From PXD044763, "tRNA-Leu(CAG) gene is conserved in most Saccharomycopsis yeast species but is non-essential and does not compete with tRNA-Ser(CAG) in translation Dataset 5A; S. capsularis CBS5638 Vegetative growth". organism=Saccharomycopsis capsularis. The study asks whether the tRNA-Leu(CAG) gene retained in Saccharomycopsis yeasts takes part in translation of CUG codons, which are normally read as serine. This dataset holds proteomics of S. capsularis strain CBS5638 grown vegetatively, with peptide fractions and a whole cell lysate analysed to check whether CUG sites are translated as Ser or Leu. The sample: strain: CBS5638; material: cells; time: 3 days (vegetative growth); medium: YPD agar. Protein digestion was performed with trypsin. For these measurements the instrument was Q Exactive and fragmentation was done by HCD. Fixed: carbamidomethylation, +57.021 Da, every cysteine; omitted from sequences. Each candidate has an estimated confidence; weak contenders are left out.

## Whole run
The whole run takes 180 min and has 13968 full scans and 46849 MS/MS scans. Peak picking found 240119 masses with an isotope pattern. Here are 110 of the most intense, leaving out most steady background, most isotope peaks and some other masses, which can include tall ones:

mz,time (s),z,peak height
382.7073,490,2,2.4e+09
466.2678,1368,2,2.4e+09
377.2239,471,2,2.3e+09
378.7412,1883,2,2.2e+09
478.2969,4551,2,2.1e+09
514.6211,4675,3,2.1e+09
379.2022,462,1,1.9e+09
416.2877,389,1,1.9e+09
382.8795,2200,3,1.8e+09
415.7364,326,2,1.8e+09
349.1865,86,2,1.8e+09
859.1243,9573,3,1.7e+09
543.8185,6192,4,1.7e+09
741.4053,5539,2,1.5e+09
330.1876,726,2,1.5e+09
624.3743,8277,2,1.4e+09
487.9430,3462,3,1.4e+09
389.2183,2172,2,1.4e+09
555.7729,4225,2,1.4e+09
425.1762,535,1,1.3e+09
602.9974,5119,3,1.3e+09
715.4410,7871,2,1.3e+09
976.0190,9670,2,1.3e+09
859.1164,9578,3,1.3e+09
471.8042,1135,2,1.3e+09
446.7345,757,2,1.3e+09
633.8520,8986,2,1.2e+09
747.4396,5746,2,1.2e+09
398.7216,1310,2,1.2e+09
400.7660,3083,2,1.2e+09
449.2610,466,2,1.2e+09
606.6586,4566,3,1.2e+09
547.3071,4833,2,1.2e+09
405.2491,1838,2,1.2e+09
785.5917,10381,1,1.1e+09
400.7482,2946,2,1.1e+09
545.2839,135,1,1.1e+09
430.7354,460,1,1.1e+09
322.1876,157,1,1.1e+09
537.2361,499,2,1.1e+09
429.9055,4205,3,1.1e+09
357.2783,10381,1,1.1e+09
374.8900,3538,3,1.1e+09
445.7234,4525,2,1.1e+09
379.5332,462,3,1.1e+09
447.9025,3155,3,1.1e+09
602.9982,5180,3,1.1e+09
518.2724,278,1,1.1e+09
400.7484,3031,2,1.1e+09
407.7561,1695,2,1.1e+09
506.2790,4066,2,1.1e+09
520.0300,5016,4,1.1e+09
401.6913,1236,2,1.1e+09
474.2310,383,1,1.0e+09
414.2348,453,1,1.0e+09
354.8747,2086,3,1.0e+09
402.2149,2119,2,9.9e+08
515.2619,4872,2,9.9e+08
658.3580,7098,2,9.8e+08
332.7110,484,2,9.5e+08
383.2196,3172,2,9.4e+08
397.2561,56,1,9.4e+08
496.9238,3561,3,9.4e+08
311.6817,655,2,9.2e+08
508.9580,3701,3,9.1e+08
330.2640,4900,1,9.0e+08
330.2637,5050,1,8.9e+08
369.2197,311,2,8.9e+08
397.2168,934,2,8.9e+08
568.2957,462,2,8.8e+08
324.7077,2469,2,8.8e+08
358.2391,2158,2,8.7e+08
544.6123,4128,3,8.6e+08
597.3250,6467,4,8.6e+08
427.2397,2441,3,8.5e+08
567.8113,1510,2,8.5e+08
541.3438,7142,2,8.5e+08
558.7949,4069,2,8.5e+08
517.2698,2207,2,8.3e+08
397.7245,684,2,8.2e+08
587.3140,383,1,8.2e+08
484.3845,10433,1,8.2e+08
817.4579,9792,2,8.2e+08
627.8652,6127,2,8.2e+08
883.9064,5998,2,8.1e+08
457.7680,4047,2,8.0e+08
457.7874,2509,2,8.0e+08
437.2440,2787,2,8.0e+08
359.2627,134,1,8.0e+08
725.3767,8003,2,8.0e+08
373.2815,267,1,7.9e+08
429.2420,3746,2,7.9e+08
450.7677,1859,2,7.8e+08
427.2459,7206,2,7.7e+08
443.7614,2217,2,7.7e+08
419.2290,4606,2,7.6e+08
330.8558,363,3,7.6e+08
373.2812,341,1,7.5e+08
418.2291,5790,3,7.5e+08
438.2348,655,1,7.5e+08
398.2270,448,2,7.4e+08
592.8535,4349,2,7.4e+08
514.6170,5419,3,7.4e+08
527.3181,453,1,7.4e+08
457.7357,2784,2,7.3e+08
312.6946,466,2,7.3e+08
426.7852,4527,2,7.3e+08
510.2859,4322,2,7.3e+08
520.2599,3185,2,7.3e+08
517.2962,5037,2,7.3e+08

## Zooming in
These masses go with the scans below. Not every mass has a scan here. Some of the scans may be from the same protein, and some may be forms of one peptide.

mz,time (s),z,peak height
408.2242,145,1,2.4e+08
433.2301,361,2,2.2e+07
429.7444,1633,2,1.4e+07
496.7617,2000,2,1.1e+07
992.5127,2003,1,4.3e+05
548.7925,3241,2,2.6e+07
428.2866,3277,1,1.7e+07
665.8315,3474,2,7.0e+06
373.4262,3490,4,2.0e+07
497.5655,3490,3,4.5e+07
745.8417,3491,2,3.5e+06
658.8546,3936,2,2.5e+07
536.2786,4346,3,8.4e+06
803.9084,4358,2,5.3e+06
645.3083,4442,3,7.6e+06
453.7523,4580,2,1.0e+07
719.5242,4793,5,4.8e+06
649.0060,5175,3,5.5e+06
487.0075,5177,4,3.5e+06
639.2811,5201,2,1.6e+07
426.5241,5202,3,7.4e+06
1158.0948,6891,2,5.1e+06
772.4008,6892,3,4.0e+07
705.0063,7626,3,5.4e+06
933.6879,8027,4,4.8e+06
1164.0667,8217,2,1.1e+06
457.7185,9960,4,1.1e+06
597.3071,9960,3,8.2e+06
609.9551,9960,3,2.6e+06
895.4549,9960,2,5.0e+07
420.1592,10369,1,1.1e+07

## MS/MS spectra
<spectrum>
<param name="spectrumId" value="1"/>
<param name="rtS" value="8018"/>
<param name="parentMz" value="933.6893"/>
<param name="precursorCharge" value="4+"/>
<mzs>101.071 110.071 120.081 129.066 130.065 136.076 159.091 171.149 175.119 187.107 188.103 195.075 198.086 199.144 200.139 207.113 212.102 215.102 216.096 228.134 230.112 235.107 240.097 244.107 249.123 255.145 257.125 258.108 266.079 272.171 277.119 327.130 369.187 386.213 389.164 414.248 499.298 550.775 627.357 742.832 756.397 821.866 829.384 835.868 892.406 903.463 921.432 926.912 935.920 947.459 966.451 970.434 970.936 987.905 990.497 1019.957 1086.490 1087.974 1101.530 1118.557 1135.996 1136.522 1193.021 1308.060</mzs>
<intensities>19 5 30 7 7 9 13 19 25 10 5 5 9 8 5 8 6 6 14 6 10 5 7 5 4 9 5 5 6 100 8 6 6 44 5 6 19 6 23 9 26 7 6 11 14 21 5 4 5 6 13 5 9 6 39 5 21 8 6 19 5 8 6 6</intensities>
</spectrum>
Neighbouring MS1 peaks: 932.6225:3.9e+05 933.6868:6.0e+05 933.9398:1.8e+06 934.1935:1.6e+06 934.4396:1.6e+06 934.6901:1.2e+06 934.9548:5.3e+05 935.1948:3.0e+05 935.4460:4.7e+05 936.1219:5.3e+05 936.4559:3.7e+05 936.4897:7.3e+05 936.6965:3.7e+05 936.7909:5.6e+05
Proposed sequence: VVGWYHSHPGFGCWLSSVDVNTQQSFEQLNPR 99%
Marked peaks: 101.071 -> imm. Q, 110.071 -> imm. H, 120.081 -> imm. F, 136.076 -> imm. Y, 159.091 -> imm. W, 171.149 -> a2, 175.119 -> y1, 187.107 -> int SV, 188.103 -> int NT-CO, 198.086 -> int NT-H2O, 199.144 -> b2, 200.139 -> int LN-CO, 207.113 -> int SF-CO, 212.102 -> int NP, 215.102 -> int VD, 216.096 -> int NT, 228.134 -> int LN, 230.112 -> int TQ, 235.107 -> int SF, 240.097 -> int EQ-H2O, 244.107 -> int GW, 249.123 -> int FE-CO, 255.145 -> y2-NH3, 257.125 -> int QQ, 258.108 -> int EQ, 272.171 -> y2, 277.119 -> int FE, 369.187 -> y3-NH3, 386.213 -> y3, 389.164 -> int SSVD, 499.298 -> y4, 550.775 -> y9-H2O 2+, 627.357 -> y5, 742.832 -> b13 2+, 756.397 -> y6, 835.868 -> b14 2+, 892.406 -> b15 2+, 903.463 -> y7, 926.912 -> b16-H2O 2+, 935.920 -> b16 2+, 966.451 -> b8, 970.434 -> b17-H2O 2+, 970.936 -> b17-H2O 2+ iso1, 990.497 -> y8, 1086.490 -> b19 2+, 1101.530 -> y9-NH3, 1118.557 -> y9

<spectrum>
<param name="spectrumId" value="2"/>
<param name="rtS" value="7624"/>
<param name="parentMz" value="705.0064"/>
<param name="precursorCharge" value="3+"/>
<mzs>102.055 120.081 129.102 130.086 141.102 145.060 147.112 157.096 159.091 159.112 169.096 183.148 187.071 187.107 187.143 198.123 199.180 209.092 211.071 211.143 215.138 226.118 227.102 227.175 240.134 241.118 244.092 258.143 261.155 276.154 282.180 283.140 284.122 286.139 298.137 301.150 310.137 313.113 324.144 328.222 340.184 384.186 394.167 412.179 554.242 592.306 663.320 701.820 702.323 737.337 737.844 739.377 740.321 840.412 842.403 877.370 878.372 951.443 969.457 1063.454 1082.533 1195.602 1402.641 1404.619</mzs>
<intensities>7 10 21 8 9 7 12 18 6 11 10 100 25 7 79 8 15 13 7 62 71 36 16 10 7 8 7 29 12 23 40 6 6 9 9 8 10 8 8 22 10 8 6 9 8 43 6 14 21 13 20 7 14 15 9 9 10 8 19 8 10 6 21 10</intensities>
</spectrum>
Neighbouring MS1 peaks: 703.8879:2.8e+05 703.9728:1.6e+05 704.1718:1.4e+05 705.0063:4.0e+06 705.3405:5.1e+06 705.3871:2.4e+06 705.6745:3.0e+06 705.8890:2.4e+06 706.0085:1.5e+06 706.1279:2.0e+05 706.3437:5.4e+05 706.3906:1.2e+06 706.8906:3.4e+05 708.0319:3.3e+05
Proposed sequence: GSVGEPIAPELWHWYDEK 99%
Marked peaks: 102.055 -> imm. E, 129.102 -> y1-H2O, 130.086 -> y1-NH3, 145.060 -> b2, 147.112 -> y1, 159.091 -> imm. W, 226.118 -> b3-H2O, 258.143 -> y2-H2O, 276.154 -> y2, 282.180 -> int PIA, 283.140 -> b4-H2O, 284.122 -> int GEP, 286.139 -> int VGE, 298.137 -> int APE, 301.150 -> b4, 340.184 -> int EPI, 412.179 -> b5-H2O, 554.242 -> y4, 663.320 -> int PELWH, 701.820 -> y10 2+, 702.323 -> y10 2+ iso1, 737.337 -> y11 2+, 737.844 -> y11 2+ iso1, 740.321 -> y5, 842.403 -> y13 2+, 877.370 -> y6, 878.372 -> y6 iso1, 1063.454 -> y7, 1402.641 -> y10

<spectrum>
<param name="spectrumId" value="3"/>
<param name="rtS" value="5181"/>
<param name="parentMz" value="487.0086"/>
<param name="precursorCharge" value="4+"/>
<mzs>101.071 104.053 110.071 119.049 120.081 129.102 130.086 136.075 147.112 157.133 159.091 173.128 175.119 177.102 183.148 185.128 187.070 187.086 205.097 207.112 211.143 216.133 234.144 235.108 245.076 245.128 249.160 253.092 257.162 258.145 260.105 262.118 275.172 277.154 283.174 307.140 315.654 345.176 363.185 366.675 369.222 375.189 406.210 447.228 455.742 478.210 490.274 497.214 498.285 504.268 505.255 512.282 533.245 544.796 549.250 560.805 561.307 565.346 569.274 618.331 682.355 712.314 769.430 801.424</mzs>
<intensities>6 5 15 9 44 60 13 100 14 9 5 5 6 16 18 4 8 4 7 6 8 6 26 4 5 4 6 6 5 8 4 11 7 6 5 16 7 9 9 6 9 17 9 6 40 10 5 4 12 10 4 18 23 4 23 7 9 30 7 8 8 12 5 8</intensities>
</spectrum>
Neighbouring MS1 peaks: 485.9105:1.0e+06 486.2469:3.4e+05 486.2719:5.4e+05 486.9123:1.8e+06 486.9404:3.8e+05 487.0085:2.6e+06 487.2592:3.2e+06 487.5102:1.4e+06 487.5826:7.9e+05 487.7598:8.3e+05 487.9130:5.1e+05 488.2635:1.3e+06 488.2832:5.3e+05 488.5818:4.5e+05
Proposed sequence: KVVSPFHDIPLYADESK 99%
Marked peaks: 110.071 -> imm. H, 120.081 -> imm. F, 129.102 -> y1-H2O, 130.086 -> y1-NH3, 136.075 -> imm. Y, 147.112 -> y1, 187.070 -> int AD, 207.112 -> int YA-CO, 211.143 -> b2-NH3, 216.133 -> y2-H2O, 234.144 -> y2, 235.108 -> int YA, 245.076 -> int DE, 245.128 -> int PF, 249.160 -> int LY-CO, 253.092 -> int HD, 277.154 -> int LY, 345.176 -> y3-H2O, 363.185 -> y3, 447.228 -> b8-NH3 2+, 455.742 -> b8 2+, 478.210 -> y4, 497.214 -> int PFHD, 512.282 -> b9 2+, 549.250 -> y5, 560.805 -> b10 2+, 561.307 -> b10 2+ iso1, 712.314 -> y6

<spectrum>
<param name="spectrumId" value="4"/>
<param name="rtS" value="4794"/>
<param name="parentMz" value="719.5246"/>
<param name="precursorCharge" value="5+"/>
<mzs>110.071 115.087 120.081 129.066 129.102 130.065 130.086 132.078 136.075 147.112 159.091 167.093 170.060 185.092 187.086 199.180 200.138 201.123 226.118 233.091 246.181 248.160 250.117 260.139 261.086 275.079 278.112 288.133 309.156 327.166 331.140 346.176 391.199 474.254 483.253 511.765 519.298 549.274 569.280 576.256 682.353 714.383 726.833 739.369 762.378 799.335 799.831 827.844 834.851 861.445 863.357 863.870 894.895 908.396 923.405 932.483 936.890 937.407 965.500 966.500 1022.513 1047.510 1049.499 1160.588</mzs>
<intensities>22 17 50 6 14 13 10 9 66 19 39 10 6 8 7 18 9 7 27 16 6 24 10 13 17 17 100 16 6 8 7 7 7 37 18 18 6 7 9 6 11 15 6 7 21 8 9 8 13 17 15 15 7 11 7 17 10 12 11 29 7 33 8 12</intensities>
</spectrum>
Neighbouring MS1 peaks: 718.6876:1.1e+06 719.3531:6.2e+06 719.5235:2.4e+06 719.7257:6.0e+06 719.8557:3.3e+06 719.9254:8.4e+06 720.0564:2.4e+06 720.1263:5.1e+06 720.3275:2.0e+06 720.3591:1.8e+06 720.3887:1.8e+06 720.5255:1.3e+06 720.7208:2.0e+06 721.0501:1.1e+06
Proposed sequence: not identified

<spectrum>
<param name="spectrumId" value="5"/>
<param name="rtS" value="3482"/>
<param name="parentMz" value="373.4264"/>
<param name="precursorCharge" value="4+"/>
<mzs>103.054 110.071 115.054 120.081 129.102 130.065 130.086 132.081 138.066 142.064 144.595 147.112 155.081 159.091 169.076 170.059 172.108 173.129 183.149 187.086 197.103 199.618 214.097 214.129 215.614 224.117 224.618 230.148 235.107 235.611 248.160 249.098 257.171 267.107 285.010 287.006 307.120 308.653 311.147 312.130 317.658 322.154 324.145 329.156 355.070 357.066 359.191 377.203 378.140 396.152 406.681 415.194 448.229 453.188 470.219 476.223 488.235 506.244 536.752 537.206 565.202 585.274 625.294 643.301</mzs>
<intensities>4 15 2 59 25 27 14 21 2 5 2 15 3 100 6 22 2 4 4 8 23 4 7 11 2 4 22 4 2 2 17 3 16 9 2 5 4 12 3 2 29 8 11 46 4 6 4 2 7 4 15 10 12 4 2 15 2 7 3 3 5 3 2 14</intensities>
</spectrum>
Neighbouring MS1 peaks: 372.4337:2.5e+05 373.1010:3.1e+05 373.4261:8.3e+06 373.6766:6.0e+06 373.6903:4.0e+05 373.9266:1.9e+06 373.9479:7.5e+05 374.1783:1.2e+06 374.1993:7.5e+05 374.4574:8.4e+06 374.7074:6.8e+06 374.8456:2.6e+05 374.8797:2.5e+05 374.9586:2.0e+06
Proposed sequence: GRDFWWHEETK 99%
Marked peaks: 110.071 -> imm. H, 120.081 -> imm. F, 129.102 -> y1-H2O, 130.086 -> y1-NH3, 147.112 -> y1, 159.091 -> imm. W, 197.103 -> b2-NH3, 214.129 -> b2, 230.148 -> y2-H2O, 248.160 -> y2, 249.098 -> int HE-H2O, 267.107 -> int HE, 311.147 -> b3-H2O, 312.130 -> b3-NH3, 322.154 -> y5 2+, 324.145 -> int WH, 329.156 -> b3, 359.191 -> y3-H2O, 377.203 -> y3, 378.140 -> int HEE-H2O, 396.152 -> int HEE, 406.681 -> y6-NH3 2+, 415.194 -> y6 2+, 448.229 -> a4, 453.188 -> int WHE, 476.223 -> b4, 488.235 -> y4-H2O, 506.244 -> y4, 625.294 -> y5-H2O, 643.301 -> y5

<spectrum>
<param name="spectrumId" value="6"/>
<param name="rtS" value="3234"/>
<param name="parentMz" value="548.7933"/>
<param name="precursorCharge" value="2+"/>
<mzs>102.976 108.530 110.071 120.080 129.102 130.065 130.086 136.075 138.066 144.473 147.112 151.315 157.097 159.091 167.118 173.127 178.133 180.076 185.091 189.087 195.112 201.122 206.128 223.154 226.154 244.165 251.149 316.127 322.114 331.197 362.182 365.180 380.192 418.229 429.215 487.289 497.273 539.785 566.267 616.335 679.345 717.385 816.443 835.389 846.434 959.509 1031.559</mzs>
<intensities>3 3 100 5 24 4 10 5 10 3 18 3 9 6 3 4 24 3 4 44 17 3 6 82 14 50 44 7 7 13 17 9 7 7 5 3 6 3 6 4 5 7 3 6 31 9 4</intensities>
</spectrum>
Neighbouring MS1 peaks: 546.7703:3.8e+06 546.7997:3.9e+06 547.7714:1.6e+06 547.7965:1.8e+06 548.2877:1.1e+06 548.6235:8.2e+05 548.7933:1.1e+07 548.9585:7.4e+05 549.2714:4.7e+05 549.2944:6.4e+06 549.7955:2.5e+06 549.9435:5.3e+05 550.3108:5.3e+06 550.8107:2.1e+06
Proposed sequence: HIEWLSSPK 99%
Marked peaks: 110.071 -> imm. H, 129.102 -> y1-H2O, 130.086 -> y1-NH3, 147.112 -> y1, 157.097 -> int SP-CO, 159.091 -> imm. W, 173.127 -> int LS-CO, 185.091 -> int SP, 201.122 -> int LS, 223.154 -> a2, 226.154 -> y2-H2O, 244.165 -> y2, 251.149 -> b2, 316.127 -> int EW, 331.197 -> y3, 362.182 -> b3-H2O, 380.192 -> b3, 418.229 -> y4, 429.215 -> int IEW, 539.785 -> precursor-H2O 2+, 566.267 -> b4, 679.345 -> b5, 717.385 -> y6, 846.434 -> y7, 959.509 -> y8

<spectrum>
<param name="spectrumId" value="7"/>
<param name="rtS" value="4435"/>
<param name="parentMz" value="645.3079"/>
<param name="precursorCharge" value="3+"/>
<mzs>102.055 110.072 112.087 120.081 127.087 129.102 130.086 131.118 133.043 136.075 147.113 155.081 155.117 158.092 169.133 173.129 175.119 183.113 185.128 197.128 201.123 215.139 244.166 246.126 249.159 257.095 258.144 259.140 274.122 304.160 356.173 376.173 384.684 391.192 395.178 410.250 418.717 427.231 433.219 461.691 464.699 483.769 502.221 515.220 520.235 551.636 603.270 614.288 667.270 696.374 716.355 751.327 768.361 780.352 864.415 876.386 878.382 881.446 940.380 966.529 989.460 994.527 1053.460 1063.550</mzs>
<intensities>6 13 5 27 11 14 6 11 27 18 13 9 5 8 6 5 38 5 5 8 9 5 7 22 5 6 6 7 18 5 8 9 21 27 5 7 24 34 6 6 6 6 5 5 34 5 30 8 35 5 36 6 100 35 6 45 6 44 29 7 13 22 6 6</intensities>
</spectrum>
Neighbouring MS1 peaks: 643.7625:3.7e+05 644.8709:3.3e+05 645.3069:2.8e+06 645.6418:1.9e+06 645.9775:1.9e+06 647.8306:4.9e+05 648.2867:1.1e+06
Proposed sequence: GPVRENDILCLM(+15.99)ESER 99%
Marked peaks: 102.055 -> imm. E, 112.087 -> imm. R-NH3, 127.087 -> a2, 133.043 -> imm. C(cam), 155.081 -> b2, 158.092 -> y1-NH3, 169.133 -> int PV-CO, 175.119 -> y1, 197.128 -> int PV, 246.126 -> int LC-CO, 274.122 -> int LC, 304.160 -> y2, 376.173 -> b7-NH3 2+, 384.684 -> b7 2+, 391.192 -> y3, 410.250 -> b4, 461.691 -> y7-H2O 2+, 502.221 -> y4-H2O, 515.220 -> int REND, 520.235 -> y4, 603.270 -> y5-CH4SO, 667.270 -> y5, 716.355 -> y6-CH4SO, 768.361 -> b7, 780.352 -> y6, 864.415 -> b8-NH3, 876.386 -> y7-CH4SO, 881.446 -> b8, 940.380 -> y7, 966.529 -> a9, 994.527 -> b9, 1053.460 -> y8

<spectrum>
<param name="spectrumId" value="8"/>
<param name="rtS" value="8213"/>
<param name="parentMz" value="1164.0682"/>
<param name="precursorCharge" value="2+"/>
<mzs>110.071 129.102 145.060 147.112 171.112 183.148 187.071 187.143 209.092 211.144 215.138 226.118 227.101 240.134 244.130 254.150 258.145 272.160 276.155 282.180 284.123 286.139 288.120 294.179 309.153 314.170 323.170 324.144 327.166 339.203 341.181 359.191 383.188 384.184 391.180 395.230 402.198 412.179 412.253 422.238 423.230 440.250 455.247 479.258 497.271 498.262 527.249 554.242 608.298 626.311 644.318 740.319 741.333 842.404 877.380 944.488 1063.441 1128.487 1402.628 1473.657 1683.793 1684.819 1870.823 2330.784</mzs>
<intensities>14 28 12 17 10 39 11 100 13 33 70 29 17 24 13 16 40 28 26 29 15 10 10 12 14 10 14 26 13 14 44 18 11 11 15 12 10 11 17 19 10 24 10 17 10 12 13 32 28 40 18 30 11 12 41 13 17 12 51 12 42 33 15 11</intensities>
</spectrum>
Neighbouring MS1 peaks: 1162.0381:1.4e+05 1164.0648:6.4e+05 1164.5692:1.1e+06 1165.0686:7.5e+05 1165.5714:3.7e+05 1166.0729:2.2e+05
Compared with scan 2, this peptide measures about 214.12 Da heavier. The peaks in common include scan 2's y1, y2, y4, y5, y6, y7, y10 and y13 2+. Shifted by that mass: scan 2's b2 to 359.191 (b4 here).
Proposed sequence: TLGSVGEPIAPELWHWYDEK 99%
Marked peaks: 110.071 -> imm. H, 129.102 -> y1-H2O, 145.060 -> int GS, 147.112 -> y1, 171.112 -> int LG, 183.148 -> int PI-CO, 187.071 -> int GE, 187.143 -> a2, 209.092 -> int EP-H2O, 211.144 -> int PI, 215.138 -> b2, 226.118 -> int GSV-H2O, 227.101 -> int EP, 244.130 -> int GSV, 254.150 -> b3-H2O, 258.145 -> y2-H2O, 272.160 -> b3, 276.155 -> y2, 282.180 -> int PIA, 284.123 -> int GEP, 286.139 -> int VGE, 324.144 -> int WH, 341.181 -> b4-H2O, 359.191 -> b4, 383.188 -> int VGEP, 391.180 -> y3, 440.250 -> b5-H2O, 497.271 -> b6-H2O, 554.242 -> y4, 626.311 -> b7-H2O, 644.318 -> b7, 740.319 -> y5, 842.404 -> y13 2+, 877.380 -> y6, 1063.441 -> y7, 1402.628 -> y10, 1473.657 -> y11, 1683.793 -> y13

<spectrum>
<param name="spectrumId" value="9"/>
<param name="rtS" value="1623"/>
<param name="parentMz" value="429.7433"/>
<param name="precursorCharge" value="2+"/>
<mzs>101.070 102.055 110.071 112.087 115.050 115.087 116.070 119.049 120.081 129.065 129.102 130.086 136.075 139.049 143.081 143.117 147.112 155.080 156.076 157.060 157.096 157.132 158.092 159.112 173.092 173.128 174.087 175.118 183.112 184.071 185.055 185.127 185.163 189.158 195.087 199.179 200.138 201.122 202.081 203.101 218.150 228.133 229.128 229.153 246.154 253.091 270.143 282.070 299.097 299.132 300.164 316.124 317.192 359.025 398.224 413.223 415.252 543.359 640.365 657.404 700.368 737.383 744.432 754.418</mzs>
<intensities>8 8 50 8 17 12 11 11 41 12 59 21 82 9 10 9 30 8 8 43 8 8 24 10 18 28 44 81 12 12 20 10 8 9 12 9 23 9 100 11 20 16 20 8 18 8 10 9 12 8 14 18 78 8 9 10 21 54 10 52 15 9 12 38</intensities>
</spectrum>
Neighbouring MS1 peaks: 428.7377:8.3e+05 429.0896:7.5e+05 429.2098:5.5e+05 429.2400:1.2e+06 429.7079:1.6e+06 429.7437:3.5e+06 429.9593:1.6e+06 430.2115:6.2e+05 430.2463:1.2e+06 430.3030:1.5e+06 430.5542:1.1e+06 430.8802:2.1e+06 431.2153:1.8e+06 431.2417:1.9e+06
Proposed sequence: NSNILAAR 99%
Marked peaks: 112.087 -> imm. R-NH3, 115.087 -> int AA-CO, 143.081 -> int AA, 157.132 -> int LA-CO, 158.092 -> y1-NH3, 174.087 -> a2, 175.118 -> y1, 184.071 -> b2-H2O, 185.055 -> b2-NH3, 185.127 -> int LA, 200.138 -> int NI-CO, 202.081 -> b2, 228.133 -> int NI, 229.128 -> y2-NH3, 246.154 -> y2, 299.097 -> b3-NH3, 300.164 -> y3-NH3, 316.124 -> b3, 317.192 -> y3, 543.359 -> y5, 657.404 -> y6, 744.432 -> y7

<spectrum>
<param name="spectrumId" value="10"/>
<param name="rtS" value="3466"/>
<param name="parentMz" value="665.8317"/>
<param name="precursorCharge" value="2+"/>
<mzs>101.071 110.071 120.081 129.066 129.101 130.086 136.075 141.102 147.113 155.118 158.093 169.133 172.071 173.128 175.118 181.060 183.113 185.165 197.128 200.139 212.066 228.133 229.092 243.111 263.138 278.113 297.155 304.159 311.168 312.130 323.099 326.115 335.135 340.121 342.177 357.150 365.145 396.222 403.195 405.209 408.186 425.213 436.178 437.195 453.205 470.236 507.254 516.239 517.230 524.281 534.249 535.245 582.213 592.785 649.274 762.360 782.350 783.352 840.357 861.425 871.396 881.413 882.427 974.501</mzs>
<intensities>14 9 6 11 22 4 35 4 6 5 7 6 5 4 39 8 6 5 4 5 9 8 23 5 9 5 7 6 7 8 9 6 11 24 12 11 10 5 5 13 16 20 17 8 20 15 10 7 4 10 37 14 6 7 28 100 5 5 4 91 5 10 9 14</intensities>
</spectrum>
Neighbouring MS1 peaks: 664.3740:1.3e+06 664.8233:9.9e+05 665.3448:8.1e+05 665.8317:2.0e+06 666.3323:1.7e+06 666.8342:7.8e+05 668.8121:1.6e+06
Proposed sequence: GANNLVLDETER 99%
Marked peaks: 101.071 -> a2, 129.066 -> b2, 158.093 -> y1-NH3, 175.118 -> y1, 200.139 -> int NL-CO, 228.133 -> int NL, 229.092 -> int NN, 243.111 -> b3, 304.159 -> y2, 340.121 -> b4-NH3, 342.177 -> int NNL, 357.150 -> b4, 405.209 -> y3, 453.205 -> b5-NH3, 470.236 -> b5, 516.239 -> y4-H2O, 517.230 -> y4-NH3, 534.249 -> y4, 649.274 -> y5, 762.360 -> y6, 861.425 -> y7, 974.501 -> y8

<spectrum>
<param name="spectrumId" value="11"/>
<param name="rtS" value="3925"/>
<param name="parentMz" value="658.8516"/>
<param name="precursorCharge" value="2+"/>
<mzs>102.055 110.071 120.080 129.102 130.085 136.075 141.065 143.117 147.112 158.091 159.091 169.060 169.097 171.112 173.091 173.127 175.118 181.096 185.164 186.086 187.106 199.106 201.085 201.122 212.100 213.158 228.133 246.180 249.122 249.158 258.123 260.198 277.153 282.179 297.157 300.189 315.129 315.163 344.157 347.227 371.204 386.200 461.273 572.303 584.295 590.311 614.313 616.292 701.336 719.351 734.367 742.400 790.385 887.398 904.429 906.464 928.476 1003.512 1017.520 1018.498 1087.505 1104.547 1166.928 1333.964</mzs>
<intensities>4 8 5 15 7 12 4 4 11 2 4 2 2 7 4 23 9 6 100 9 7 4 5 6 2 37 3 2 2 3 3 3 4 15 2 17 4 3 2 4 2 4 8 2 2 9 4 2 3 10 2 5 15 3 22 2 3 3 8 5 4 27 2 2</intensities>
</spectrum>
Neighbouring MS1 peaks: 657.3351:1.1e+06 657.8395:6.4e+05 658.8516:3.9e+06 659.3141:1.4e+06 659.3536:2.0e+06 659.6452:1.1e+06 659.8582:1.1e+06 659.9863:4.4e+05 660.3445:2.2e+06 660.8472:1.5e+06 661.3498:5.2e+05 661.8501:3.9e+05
Proposed sequence: unknown

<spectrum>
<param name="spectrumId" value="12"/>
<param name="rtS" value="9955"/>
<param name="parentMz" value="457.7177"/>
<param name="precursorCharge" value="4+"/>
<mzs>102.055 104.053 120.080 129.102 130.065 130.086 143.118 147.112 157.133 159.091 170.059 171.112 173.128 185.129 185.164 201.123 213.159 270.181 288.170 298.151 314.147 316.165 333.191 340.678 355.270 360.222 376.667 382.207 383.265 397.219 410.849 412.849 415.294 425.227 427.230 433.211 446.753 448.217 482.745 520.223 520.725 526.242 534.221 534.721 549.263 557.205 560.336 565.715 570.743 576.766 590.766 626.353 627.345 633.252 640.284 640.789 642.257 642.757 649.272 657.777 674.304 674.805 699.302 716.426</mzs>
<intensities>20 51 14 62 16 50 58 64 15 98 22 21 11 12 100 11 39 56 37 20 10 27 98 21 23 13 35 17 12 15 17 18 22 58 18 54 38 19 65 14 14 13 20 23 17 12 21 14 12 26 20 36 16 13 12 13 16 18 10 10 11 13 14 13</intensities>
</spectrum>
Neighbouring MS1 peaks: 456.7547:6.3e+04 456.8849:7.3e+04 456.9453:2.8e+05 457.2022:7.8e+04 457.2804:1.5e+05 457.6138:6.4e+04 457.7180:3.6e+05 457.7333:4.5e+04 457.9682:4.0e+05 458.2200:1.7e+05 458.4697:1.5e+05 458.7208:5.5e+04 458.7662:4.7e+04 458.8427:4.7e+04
Proposed sequence: VLGIMALLDEGETDWK with a calcium ion in place of two protons (+37.947 Da) (unlocalised) 90%
Marked peaks: 102.055 -> imm. E, 104.053 -> imm. M, 129.102 -> y1-H2O, 130.086 -> y1-NH3, 147.112 -> y1, 159.091 -> imm. W, 185.164 -> a2, 213.159 -> b2, 270.181 -> b3, 316.165 -> y2-NH3, 333.191 -> y2, 355.270 -> a4, 383.265 -> b4, 448.217 -> y3, 549.263 -> y4, 557.205 -> y9-NH3 2+, 565.715 -> y9 2+, 649.272 -> y11-NH3 2+, 657.777 -> y11 2+

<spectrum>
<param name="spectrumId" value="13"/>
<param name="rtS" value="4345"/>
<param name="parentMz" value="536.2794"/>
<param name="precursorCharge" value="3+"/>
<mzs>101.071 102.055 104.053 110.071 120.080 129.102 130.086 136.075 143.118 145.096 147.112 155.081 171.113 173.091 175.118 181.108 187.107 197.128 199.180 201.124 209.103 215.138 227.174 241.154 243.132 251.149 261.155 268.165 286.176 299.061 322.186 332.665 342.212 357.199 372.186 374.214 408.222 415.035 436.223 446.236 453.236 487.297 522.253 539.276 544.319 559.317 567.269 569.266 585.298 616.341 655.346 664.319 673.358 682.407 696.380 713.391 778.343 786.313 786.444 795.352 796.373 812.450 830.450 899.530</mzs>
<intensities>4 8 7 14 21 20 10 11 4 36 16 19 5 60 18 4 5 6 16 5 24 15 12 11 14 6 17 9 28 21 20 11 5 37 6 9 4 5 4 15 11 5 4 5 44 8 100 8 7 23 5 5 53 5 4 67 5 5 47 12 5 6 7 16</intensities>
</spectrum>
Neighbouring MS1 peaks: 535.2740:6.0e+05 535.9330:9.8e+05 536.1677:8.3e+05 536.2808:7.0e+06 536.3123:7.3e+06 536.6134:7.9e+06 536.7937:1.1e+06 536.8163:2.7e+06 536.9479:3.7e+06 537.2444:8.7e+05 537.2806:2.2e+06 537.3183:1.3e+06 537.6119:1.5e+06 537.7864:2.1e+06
Proposed sequence: AHLMNPMVPGLGQGGK 99%
Marked peaks: 101.071 -> imm. Q, 104.053 -> imm. M, 110.071 -> imm. H, 129.102 -> y1-H2O, 130.086 -> y1-NH3, 143.118 -> int GL-CO, 147.112 -> y1, 155.081 -> int PG, 171.113 -> int GL, 181.108 -> a2, 187.107 -> y2-NH3, 197.128 -> int VP, 209.103 -> b2, 251.149 -> int HL, 261.155 -> y3, 268.165 -> int PGL, 322.186 -> b3, 332.665 -> b6 2+, 357.199 -> y8 2+, 372.186 -> y4-NH3, 446.236 -> y5, 539.276 -> a5, 559.317 -> y6, 567.269 -> b5, 616.341 -> y7, 664.319 -> b6, 713.391 -> y8

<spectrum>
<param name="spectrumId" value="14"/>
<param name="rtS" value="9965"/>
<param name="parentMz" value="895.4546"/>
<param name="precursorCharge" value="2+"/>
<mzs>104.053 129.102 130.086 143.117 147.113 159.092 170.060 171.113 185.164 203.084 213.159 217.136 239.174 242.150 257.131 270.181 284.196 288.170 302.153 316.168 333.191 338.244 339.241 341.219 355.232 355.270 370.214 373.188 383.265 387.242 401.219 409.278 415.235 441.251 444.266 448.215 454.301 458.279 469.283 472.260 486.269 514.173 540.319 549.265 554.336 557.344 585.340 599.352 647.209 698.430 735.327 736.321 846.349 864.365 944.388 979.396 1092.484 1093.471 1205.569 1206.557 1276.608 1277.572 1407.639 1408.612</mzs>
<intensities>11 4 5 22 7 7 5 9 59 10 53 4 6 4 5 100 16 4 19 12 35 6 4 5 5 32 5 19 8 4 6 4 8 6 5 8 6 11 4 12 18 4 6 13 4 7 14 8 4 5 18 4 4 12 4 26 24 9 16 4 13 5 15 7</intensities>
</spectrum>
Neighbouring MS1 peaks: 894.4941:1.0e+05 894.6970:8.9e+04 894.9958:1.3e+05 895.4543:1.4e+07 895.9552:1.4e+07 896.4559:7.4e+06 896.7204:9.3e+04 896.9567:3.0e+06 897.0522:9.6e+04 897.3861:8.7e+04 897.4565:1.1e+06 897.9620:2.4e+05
Against scan 12, this peptide measures about 37.95 Da lighter. Shared peaks include that scan's b2, b3, b4, y1, y2, y3 and y4.
Proposed sequence: VLGIMALLDEGETDWK 99%
Marked peaks: 104.053 -> imm. M, 129.102 -> y1-H2O, 130.086 -> y1-NH3, 143.117 -> int LG-CO, 147.113 -> y1, 159.092 -> imm. W, 171.113 -> int LG, 185.164 -> a2, 203.084 -> int MA, 213.159 -> b2, 270.181 -> b3, 284.196 -> int LGI, 302.153 -> int GIM, 316.168 -> y2-NH3, 333.191 -> y2, 355.270 -> a4, 373.188 -> int GIMA, 383.265 -> b4, 415.235 -> int LGIM, 448.215 -> y3, 549.265 -> y4, 557.344 -> a6, 585.340 -> b6, 698.430 -> b7, 735.327 -> y6, 846.349 -> y7-H2O, 864.365 -> y7, 979.396 -> y8, 1092.484 -> y9, 1205.569 -> y10, 1276.608 -> y11, 1407.639 -> y12

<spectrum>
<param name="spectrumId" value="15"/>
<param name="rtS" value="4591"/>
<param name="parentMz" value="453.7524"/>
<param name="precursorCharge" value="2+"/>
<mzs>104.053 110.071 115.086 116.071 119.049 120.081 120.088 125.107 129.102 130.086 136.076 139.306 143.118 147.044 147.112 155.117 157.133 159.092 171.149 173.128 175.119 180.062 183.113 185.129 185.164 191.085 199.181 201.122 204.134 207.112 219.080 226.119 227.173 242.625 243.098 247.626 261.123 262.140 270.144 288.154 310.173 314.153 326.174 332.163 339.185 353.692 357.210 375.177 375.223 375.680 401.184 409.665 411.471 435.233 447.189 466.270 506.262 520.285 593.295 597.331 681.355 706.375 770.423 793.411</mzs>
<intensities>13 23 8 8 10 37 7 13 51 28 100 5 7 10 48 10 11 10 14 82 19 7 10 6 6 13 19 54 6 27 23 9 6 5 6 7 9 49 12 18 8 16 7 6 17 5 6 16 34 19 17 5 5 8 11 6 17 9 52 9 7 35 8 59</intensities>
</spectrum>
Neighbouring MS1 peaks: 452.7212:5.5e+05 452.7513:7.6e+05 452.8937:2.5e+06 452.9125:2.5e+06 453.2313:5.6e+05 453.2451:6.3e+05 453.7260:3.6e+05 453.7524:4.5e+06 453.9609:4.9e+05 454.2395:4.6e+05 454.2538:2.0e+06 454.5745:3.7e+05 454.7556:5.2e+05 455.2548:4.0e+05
Proposed sequence: LSISMLDK 99%
Marked peaks: 104.053 -> imm. M, 129.102 -> y1-H2O, 130.086 -> y1-NH3, 147.112 -> y1, 173.128 -> a2, 183.113 -> b2-H2O, 191.085 -> int SM-CO, 201.122 -> b2, 219.080 -> int SM, 262.140 -> y2, 270.144 -> int SIS-H2O, 288.154 -> int SIS, 314.153 -> int ISM-H2O, 332.163 -> int ISM, 353.692 -> y6 2+, 357.210 -> y3-H2O, 375.223 -> y3, 447.189 -> int SMLD, 506.262 -> y4, 593.295 -> y5, 706.375 -> y6, 793.411 -> y7

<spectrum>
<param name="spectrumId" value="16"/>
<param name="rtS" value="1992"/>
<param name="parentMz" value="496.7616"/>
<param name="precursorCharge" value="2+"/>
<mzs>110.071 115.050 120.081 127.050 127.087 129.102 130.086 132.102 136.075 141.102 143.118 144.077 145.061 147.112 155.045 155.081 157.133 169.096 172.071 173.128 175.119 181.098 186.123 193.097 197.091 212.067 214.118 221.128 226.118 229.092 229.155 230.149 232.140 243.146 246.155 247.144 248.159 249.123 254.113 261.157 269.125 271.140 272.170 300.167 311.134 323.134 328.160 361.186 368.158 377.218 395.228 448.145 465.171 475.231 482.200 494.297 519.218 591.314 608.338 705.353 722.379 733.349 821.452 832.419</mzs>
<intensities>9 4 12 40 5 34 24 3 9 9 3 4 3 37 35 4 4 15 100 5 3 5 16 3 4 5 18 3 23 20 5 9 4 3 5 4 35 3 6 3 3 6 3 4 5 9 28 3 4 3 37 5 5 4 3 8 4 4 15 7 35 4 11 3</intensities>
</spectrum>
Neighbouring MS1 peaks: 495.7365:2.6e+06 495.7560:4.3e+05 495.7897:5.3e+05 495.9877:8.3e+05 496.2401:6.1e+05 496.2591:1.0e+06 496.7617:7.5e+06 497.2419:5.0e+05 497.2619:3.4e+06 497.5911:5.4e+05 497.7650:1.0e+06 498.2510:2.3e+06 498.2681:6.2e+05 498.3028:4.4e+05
Proposed sequence: GNVNNVFTK 99%
Marked peaks: 120.081 -> imm. F, 129.102 -> y1-H2O, 130.086 -> y1-NH3, 144.077 -> a2, 147.112 -> y1, 155.045 -> b2-NH3, 172.071 -> b2, 186.123 -> int NV-CO, 214.118 -> int NV, 221.128 -> int FT-CO, 229.092 -> int NN, 230.149 -> y2-H2O, 243.146 -> a3, 247.144 -> int VF, 248.159 -> y2, 249.123 -> int FT, 254.113 -> b3-NH3, 271.140 -> b3, 328.160 -> int NVN, 361.186 -> int NVF, 368.158 -> b4-NH3, 377.218 -> y3-H2O, 395.228 -> y3, 475.231 -> int NNVF, 482.200 -> b5-NH3, 494.297 -> y4, 591.314 -> y5-NH3, 608.338 -> y5, 705.353 -> y6-NH3, 722.379 -> y6, 821.452 -> y7

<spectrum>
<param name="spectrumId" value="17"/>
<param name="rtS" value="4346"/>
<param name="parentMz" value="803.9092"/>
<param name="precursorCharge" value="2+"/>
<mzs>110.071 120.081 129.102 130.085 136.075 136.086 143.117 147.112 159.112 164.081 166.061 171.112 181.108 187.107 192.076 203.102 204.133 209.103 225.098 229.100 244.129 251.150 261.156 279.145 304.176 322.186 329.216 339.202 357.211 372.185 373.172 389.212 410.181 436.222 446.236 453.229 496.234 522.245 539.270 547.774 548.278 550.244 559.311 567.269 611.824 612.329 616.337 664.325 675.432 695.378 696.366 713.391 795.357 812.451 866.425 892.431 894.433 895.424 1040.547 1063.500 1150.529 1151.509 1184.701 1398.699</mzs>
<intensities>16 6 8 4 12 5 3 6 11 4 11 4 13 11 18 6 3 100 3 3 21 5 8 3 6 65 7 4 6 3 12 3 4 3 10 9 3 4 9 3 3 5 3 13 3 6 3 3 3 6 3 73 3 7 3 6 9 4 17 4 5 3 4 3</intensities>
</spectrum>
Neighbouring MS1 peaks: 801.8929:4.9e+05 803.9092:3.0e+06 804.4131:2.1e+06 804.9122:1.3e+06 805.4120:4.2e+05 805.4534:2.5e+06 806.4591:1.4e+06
Same neutral mass as scan 13, at another charge and at about the same time. Recurring here: that scan's b5, b6, y1, y3, y5, y6, y7 and y8.
Proposed sequence: AHLMNPMVPGLGQGGK 99%
Marked peaks: 110.071 -> imm. H, 129.102 -> y1-H2O, 130.085 -> y1-NH3, 143.117 -> int GL-CO, 147.112 -> y1, 171.112 -> int GL, 181.108 -> a2, 187.107 -> y2-NH3, 204.133 -> y2, 209.103 -> b2, 229.100 -> int PM, 244.129 -> y3-NH3, 251.150 -> int HL, 261.156 -> y3, 304.176 -> b3-H2O, 322.186 -> b3, 372.185 -> y4-NH3, 389.212 -> y4, 446.236 -> y5, 453.229 -> b4, 496.234 -> int HLMN, 550.244 -> b5-NH3, 559.311 -> y6, 567.269 -> b5, 616.337 -> y7, 664.325 -> b6, 696.366 -> y8-NH3, 713.391 -> y8, 795.357 -> b7, 812.451 -> y9, 894.433 -> b8, 1040.547 -> y11, 1398.699 -> y14

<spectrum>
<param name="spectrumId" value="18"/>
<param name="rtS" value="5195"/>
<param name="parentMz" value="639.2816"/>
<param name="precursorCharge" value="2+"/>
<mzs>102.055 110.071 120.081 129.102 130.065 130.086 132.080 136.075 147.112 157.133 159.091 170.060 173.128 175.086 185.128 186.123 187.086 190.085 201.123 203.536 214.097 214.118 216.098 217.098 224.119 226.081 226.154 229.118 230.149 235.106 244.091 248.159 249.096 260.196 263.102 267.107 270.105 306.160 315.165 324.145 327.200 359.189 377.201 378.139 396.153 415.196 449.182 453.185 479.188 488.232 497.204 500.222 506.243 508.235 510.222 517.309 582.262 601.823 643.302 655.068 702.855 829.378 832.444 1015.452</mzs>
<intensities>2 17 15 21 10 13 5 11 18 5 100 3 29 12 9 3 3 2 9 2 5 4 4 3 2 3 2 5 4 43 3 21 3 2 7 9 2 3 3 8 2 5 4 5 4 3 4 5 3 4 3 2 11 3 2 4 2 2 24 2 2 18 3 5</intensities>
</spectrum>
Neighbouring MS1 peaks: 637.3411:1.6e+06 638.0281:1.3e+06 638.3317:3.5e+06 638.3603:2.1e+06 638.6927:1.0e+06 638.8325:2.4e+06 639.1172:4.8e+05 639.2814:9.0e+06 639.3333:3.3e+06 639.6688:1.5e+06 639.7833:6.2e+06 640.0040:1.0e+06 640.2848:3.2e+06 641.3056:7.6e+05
Compared with scan 5, this peptide measures about 213.13 Da lighter. Shared peaks include that scan's y1, y2, y3, y4, y5 and y6 2+. Moved by the same mass: that scan's b4 to 263.102 (b2 here).
Proposed sequence: DFWWHEETK 99%
Marked peaks: 102.055 -> imm. E, 110.071 -> imm. H, 120.081 -> imm. F, 129.102 -> y1-H2O, 130.086 -> y1-NH3, 147.112 -> y1, 159.091 -> imm. W, 230.149 -> y2-H2O, 235.106 -> a2, 248.159 -> y2, 249.096 -> int HE-H2O, 263.102 -> b2, 267.107 -> int HE, 324.145 -> int WH, 359.189 -> y3-H2O, 377.201 -> y3, 378.139 -> int HEE-H2O, 396.153 -> int HEE, 415.196 -> y6 2+, 449.182 -> b3, 453.185 -> int WHE, 488.232 -> y4-H2O, 506.243 -> y4, 508.235 -> y7 2+, 510.222 -> int WWH, 643.302 -> y5, 829.378 -> y6, 1015.452 -> y7

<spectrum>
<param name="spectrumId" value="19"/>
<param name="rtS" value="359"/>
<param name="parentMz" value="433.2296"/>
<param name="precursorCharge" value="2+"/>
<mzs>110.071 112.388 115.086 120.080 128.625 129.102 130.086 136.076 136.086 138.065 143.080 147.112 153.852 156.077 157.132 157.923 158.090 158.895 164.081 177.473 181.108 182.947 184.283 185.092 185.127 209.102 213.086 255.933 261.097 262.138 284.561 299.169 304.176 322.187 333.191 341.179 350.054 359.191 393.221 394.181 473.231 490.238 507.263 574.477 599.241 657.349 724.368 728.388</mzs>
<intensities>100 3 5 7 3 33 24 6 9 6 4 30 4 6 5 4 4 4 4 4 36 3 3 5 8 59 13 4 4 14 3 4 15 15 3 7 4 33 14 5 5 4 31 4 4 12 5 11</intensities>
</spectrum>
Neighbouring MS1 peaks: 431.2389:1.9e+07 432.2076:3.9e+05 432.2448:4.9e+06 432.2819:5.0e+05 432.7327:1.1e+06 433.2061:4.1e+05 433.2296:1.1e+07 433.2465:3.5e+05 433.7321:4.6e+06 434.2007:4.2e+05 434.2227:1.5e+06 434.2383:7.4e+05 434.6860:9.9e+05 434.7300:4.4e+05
Proposed sequence: HAIANPDK 99%
Marked peaks: 110.071 -> imm. H, 129.102 -> y1-H2O, 130.086 -> y1-NH3, 147.112 -> y1, 157.132 -> int AI-CO, 181.108 -> a2, 185.092 -> int PD-CO, 185.127 -> int AI, 209.102 -> b2, 213.086 -> int PD, 262.138 -> y2, 299.169 -> int IAN, 304.176 -> b3-H2O, 322.187 -> b3, 341.179 -> y3-H2O, 359.191 -> y3, 393.221 -> b4, 473.231 -> y4, 490.238 -> b5-NH3, 507.263 -> b5, 657.349 -> y6, 728.388 -> y7

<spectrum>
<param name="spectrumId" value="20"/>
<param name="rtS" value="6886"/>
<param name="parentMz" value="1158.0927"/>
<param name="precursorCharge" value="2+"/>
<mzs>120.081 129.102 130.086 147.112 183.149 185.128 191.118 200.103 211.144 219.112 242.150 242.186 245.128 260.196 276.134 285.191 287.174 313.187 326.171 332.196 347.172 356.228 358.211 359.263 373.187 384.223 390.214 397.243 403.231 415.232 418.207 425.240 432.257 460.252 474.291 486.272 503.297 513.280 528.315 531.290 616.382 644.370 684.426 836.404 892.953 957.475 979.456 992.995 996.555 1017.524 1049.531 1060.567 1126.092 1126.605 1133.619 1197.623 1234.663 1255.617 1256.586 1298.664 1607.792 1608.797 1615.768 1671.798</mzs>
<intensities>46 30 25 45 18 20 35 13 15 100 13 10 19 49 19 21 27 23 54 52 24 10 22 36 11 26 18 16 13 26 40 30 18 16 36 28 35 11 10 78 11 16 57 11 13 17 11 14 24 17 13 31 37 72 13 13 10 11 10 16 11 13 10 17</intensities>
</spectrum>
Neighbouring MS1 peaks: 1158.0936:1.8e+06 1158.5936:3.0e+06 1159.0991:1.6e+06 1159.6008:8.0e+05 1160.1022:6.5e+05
Proposed sequence: FALAGAIGCGVTHGSMTPIDVIK 99%
Marked peaks: 120.081 -> imm. F, 129.102 -> y1-H2O, 130.086 -> y1-NH3, 147.112 -> y1, 183.149 -> int PI-CO, 185.128 -> int AL, 191.118 -> a2, 200.103 -> int AGA, 211.144 -> int PI, 219.112 -> b2, 242.150 -> int LAG, 242.186 -> y2-H2O, 260.196 -> y2, 313.187 -> int ALAG, 326.171 -> int PID, 332.196 -> b3, 359.263 -> y3, 403.231 -> b4, 425.240 -> int PIDV, 432.257 -> a5, 460.252 -> b5, 474.291 -> y4, 503.297 -> a6, 513.280 -> b6-H2O, 531.290 -> b6, 616.382 -> a7, 644.370 -> b7, 684.426 -> y6, 836.404 -> y16 2+, 892.953 -> y17 2+, 1017.524 -> b11, 1060.567 -> y10, 1197.623 -> y11, 1255.617 -> b13, 1298.664 -> y12, 1671.798 -> y16

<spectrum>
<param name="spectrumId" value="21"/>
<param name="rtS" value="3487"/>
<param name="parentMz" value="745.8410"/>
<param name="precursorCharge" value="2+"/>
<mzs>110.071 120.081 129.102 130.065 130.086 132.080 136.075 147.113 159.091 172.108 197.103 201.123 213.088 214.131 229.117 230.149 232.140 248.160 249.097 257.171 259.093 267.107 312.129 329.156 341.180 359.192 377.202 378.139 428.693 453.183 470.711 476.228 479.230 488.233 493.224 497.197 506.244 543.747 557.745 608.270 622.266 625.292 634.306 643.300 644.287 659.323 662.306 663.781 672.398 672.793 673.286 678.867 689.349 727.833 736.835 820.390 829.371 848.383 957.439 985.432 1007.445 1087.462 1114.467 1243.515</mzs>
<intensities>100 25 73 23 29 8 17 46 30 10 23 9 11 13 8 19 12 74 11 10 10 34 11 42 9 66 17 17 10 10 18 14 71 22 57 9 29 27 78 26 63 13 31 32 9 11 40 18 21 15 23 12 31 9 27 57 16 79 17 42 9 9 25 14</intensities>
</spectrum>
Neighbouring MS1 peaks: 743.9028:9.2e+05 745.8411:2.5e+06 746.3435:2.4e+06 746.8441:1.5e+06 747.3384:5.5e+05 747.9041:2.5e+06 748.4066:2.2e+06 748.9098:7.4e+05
The same neutral mass as scan 5, in a different charge state and at about the same time. Recurring here: scan 5's b2, b3, b4, y1, y2, y3, y4 and y5.
Proposed sequence: GRDFWWHEETK 99%
Marked peaks: 110.071 -> imm. H, 120.081 -> imm. F, 129.102 -> y1-H2O, 130.086 -> y1-NH3, 147.113 -> y1, 159.091 -> imm. W, 197.103 -> b2-NH3, 214.131 -> b2, 230.149 -> y2-H2O, 248.160 -> y2, 249.097 -> int HE-H2O, 259.093 -> int EE, 267.107 -> int HE, 312.129 -> b3-NH3, 329.156 -> b3, 359.192 -> y3-H2O, 377.202 -> y3, 476.228 -> b4, 488.233 -> y4-H2O, 493.224 -> b7 2+, 497.197 -> int HEET, 506.244 -> y4, 557.745 -> b8 2+, 622.266 -> b9 2+, 625.292 -> y5-H2O, 634.306 -> a5, 643.300 -> y5, 644.287 -> b5-H2O, 662.306 -> b5, 663.781 -> b10-H2O 2+, 672.793 -> b10 2+, 736.835 -> precursor-H2O 2+, 820.390 -> a6, 829.371 -> y6, 848.383 -> b6, 957.439 -> a7, 985.432 -> b7, 1114.467 -> b8, 1243.515 -> b9

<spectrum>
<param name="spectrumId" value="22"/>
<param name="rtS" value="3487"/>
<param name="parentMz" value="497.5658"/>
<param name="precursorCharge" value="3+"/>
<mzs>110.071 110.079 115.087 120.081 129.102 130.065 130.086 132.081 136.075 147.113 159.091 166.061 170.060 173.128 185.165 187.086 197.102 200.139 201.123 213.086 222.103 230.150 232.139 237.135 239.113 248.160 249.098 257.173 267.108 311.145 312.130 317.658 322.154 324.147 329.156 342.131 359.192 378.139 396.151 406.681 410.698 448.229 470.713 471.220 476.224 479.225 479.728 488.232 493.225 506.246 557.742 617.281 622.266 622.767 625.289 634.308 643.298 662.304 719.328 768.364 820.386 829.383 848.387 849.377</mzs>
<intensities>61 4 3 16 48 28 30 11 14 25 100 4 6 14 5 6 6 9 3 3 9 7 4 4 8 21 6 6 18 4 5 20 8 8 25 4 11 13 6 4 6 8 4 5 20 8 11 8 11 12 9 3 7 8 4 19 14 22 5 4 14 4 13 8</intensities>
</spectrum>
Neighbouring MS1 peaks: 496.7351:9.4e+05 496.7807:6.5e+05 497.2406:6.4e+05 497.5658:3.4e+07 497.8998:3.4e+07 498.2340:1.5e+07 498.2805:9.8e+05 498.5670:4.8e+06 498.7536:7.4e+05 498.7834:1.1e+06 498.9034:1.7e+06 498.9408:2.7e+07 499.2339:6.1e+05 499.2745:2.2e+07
Same neutral mass as scan 5, at another charge and at about the same time. The peaks in common include scan 5's b3, b4, y1, y2, y4, y5 and y5 2+.
Proposed sequence: GRDFWWHEETK 99%
Marked peaks: 110.071 -> imm. H, 120.081 -> imm. F, 129.102 -> y1-H2O, 130.086 -> y1-NH3, 147.113 -> y1, 159.091 -> imm. W, 197.102 -> b2-NH3, 230.150 -> y2-H2O, 239.113 -> int HE-CO, 248.160 -> y2, 249.098 -> int HE-H2O, 267.108 -> int HE, 311.145 -> b3-H2O, 312.130 -> b3-NH3, 322.154 -> y5 2+, 324.147 -> int WH, 329.156 -> b3, 359.192 -> y3-H2O, 378.139 -> int HEE-H2O, 396.151 -> int HEE, 406.681 -> y6-NH3 2+, 448.229 -> a4, 476.224 -> b4, 488.232 -> y4-H2O, 493.225 -> b7 2+, 506.246 -> y4, 557.742 -> b8 2+, 622.266 -> b9 2+, 622.767 -> b9 2+ iso1, 625.289 -> y5-H2O, 634.308 -> a5, 643.298 -> y5, 662.304 -> b5, 820.386 -> a6, 829.383 -> y6, 848.387 -> b6

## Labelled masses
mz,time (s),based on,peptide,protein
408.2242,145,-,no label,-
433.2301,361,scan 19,HAIANPDK,Acetyl-coenzyme A synthetase (A0AAV5QJX0)
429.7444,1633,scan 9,NSNILAAR,T-complex protein 1 subunit delta (A0AAV5QGW1)
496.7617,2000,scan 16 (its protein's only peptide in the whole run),GNVNNVFTK,Crp1 protein (A0AAV5QFZ7) (rests on one peptide)
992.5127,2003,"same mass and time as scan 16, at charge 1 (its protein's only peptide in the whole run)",GNVNNVFTK,Crp1 protein (A0AAV5QFZ7) (rests on one peptide)
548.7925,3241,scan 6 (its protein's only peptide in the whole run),HIEWLSSPK,New1 protein (A0AAV5QQ97) (rests on one peptide)
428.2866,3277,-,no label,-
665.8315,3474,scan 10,GANNLVLDETER,T-complex protein 1 subunit delta (A0AAV5QGW1)
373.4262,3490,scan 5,GRDFWWHEETK,Acetyl-coenzyme A synthetase (A0AAV5QJX0)
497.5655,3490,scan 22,GRDFWWHEETK,Acetyl-coenzyme A synthetase (A0AAV5QJX0)
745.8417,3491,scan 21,GRDFWWHEETK,Acetyl-coenzyme A synthetase (A0AAV5QJX0)
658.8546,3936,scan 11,no label,-
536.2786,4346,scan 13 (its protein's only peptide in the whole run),AHLMNPMVPGLGQGGK,Tyrosine--tRNA ligase (A0AAV5QQU1) (rests on one peptide)
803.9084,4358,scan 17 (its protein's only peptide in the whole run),AHLMNPMVPGLGQGGK,Tyrosine--tRNA ligase (A0AAV5QQU1) (rests on one peptide)
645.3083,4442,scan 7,GPVRENDILCLM(+15.99)ESER,Ribosomal 40S subunit protein S28B (A0AAV5QEH0)
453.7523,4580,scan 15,LSISMLDK,ALA1
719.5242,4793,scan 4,no label,-
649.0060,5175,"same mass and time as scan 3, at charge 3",KVVSPFHDIPLYADESK,Inorganic pyrophosphatase (A0AAV5QVN7)
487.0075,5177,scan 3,KVVSPFHDIPLYADESK,Inorganic pyrophosphatase (A0AAV5QVN7)
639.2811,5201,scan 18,DFWWHEETK,Acetyl-coenzyme A synthetase (A0AAV5QJX0)
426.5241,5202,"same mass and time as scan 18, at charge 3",DFWWHEETK,Acetyl-coenzyme A synthetase (A0AAV5QJX0)
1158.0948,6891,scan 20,FALAGAIGCGVTHGSMTPIDVIK,Mir1 protein (A0AAV5QFU0)
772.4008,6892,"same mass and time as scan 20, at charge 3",FALAGAIGCGVTHGSMTPIDVIK,Mir1 protein (A0AAV5QFU0)
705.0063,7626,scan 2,GSVGEPIAPELWHWYDEK,Acetyl-coenzyme A synthetase (A0AAV5QJX0)
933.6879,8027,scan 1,VVGWYHSHPGFGCWLSSVDVNTQQSFEQLNPR,Proteasome regulatory particle lid subunit (A0AAV5QJB0)
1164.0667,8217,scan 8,TLGSVGEPIAPELWHWYDEK,Acetyl-coenzyme A synthetase (A0AAV5QJX0)
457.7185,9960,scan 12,VLGIMALLDEGETDWK with a calcium ion in place of two protons (+37.947 Da) (unlocalised),Inorganic pyrophosphatase (A0AAV5QVN7)
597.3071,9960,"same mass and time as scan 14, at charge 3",VLGIMALLDEGETDWK,Inorganic pyrophosphatase (A0AAV5QVN7)
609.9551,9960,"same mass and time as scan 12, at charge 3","VLGIMALLDEGETDWK and a calcium ion in place of two protons (+37.947 Da), position not fixed by the fragments",Inorganic pyrophosphatase (A0AAV5QVN7)
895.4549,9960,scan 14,VLGIMALLDEGETDWK,Inorganic pyrophosphatase (A0AAV5QVN7)
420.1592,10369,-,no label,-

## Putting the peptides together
- Scans 2, 5, 8, 18, 19, 21 and 22: 5 peptides of Acetyl-coenzyme A synthetase (DASC09_024030, A0AAV5QJX0, Saccharomycopsis crataegensis). These scans cover residues 100-107, 246-256 and 396-415 of its 679 residues.
- Scans 3, 12 and 14: 2 peptides of Inorganic pyrophosphatase (DASC09_063420, A0AAV5QVN7, Saccharomycopsis crataegensis). These scans cover residues 25-41 and 140-155 of its 287 residues.
- Scans 9 and 10: 2 peptides of T-complex protein 1 subunit delta (DASC09_012760, A0AAV5QGW1, Saccharomycopsis crataegensis). These scans cover residues 28-35 and 388-399 of its 535 residues.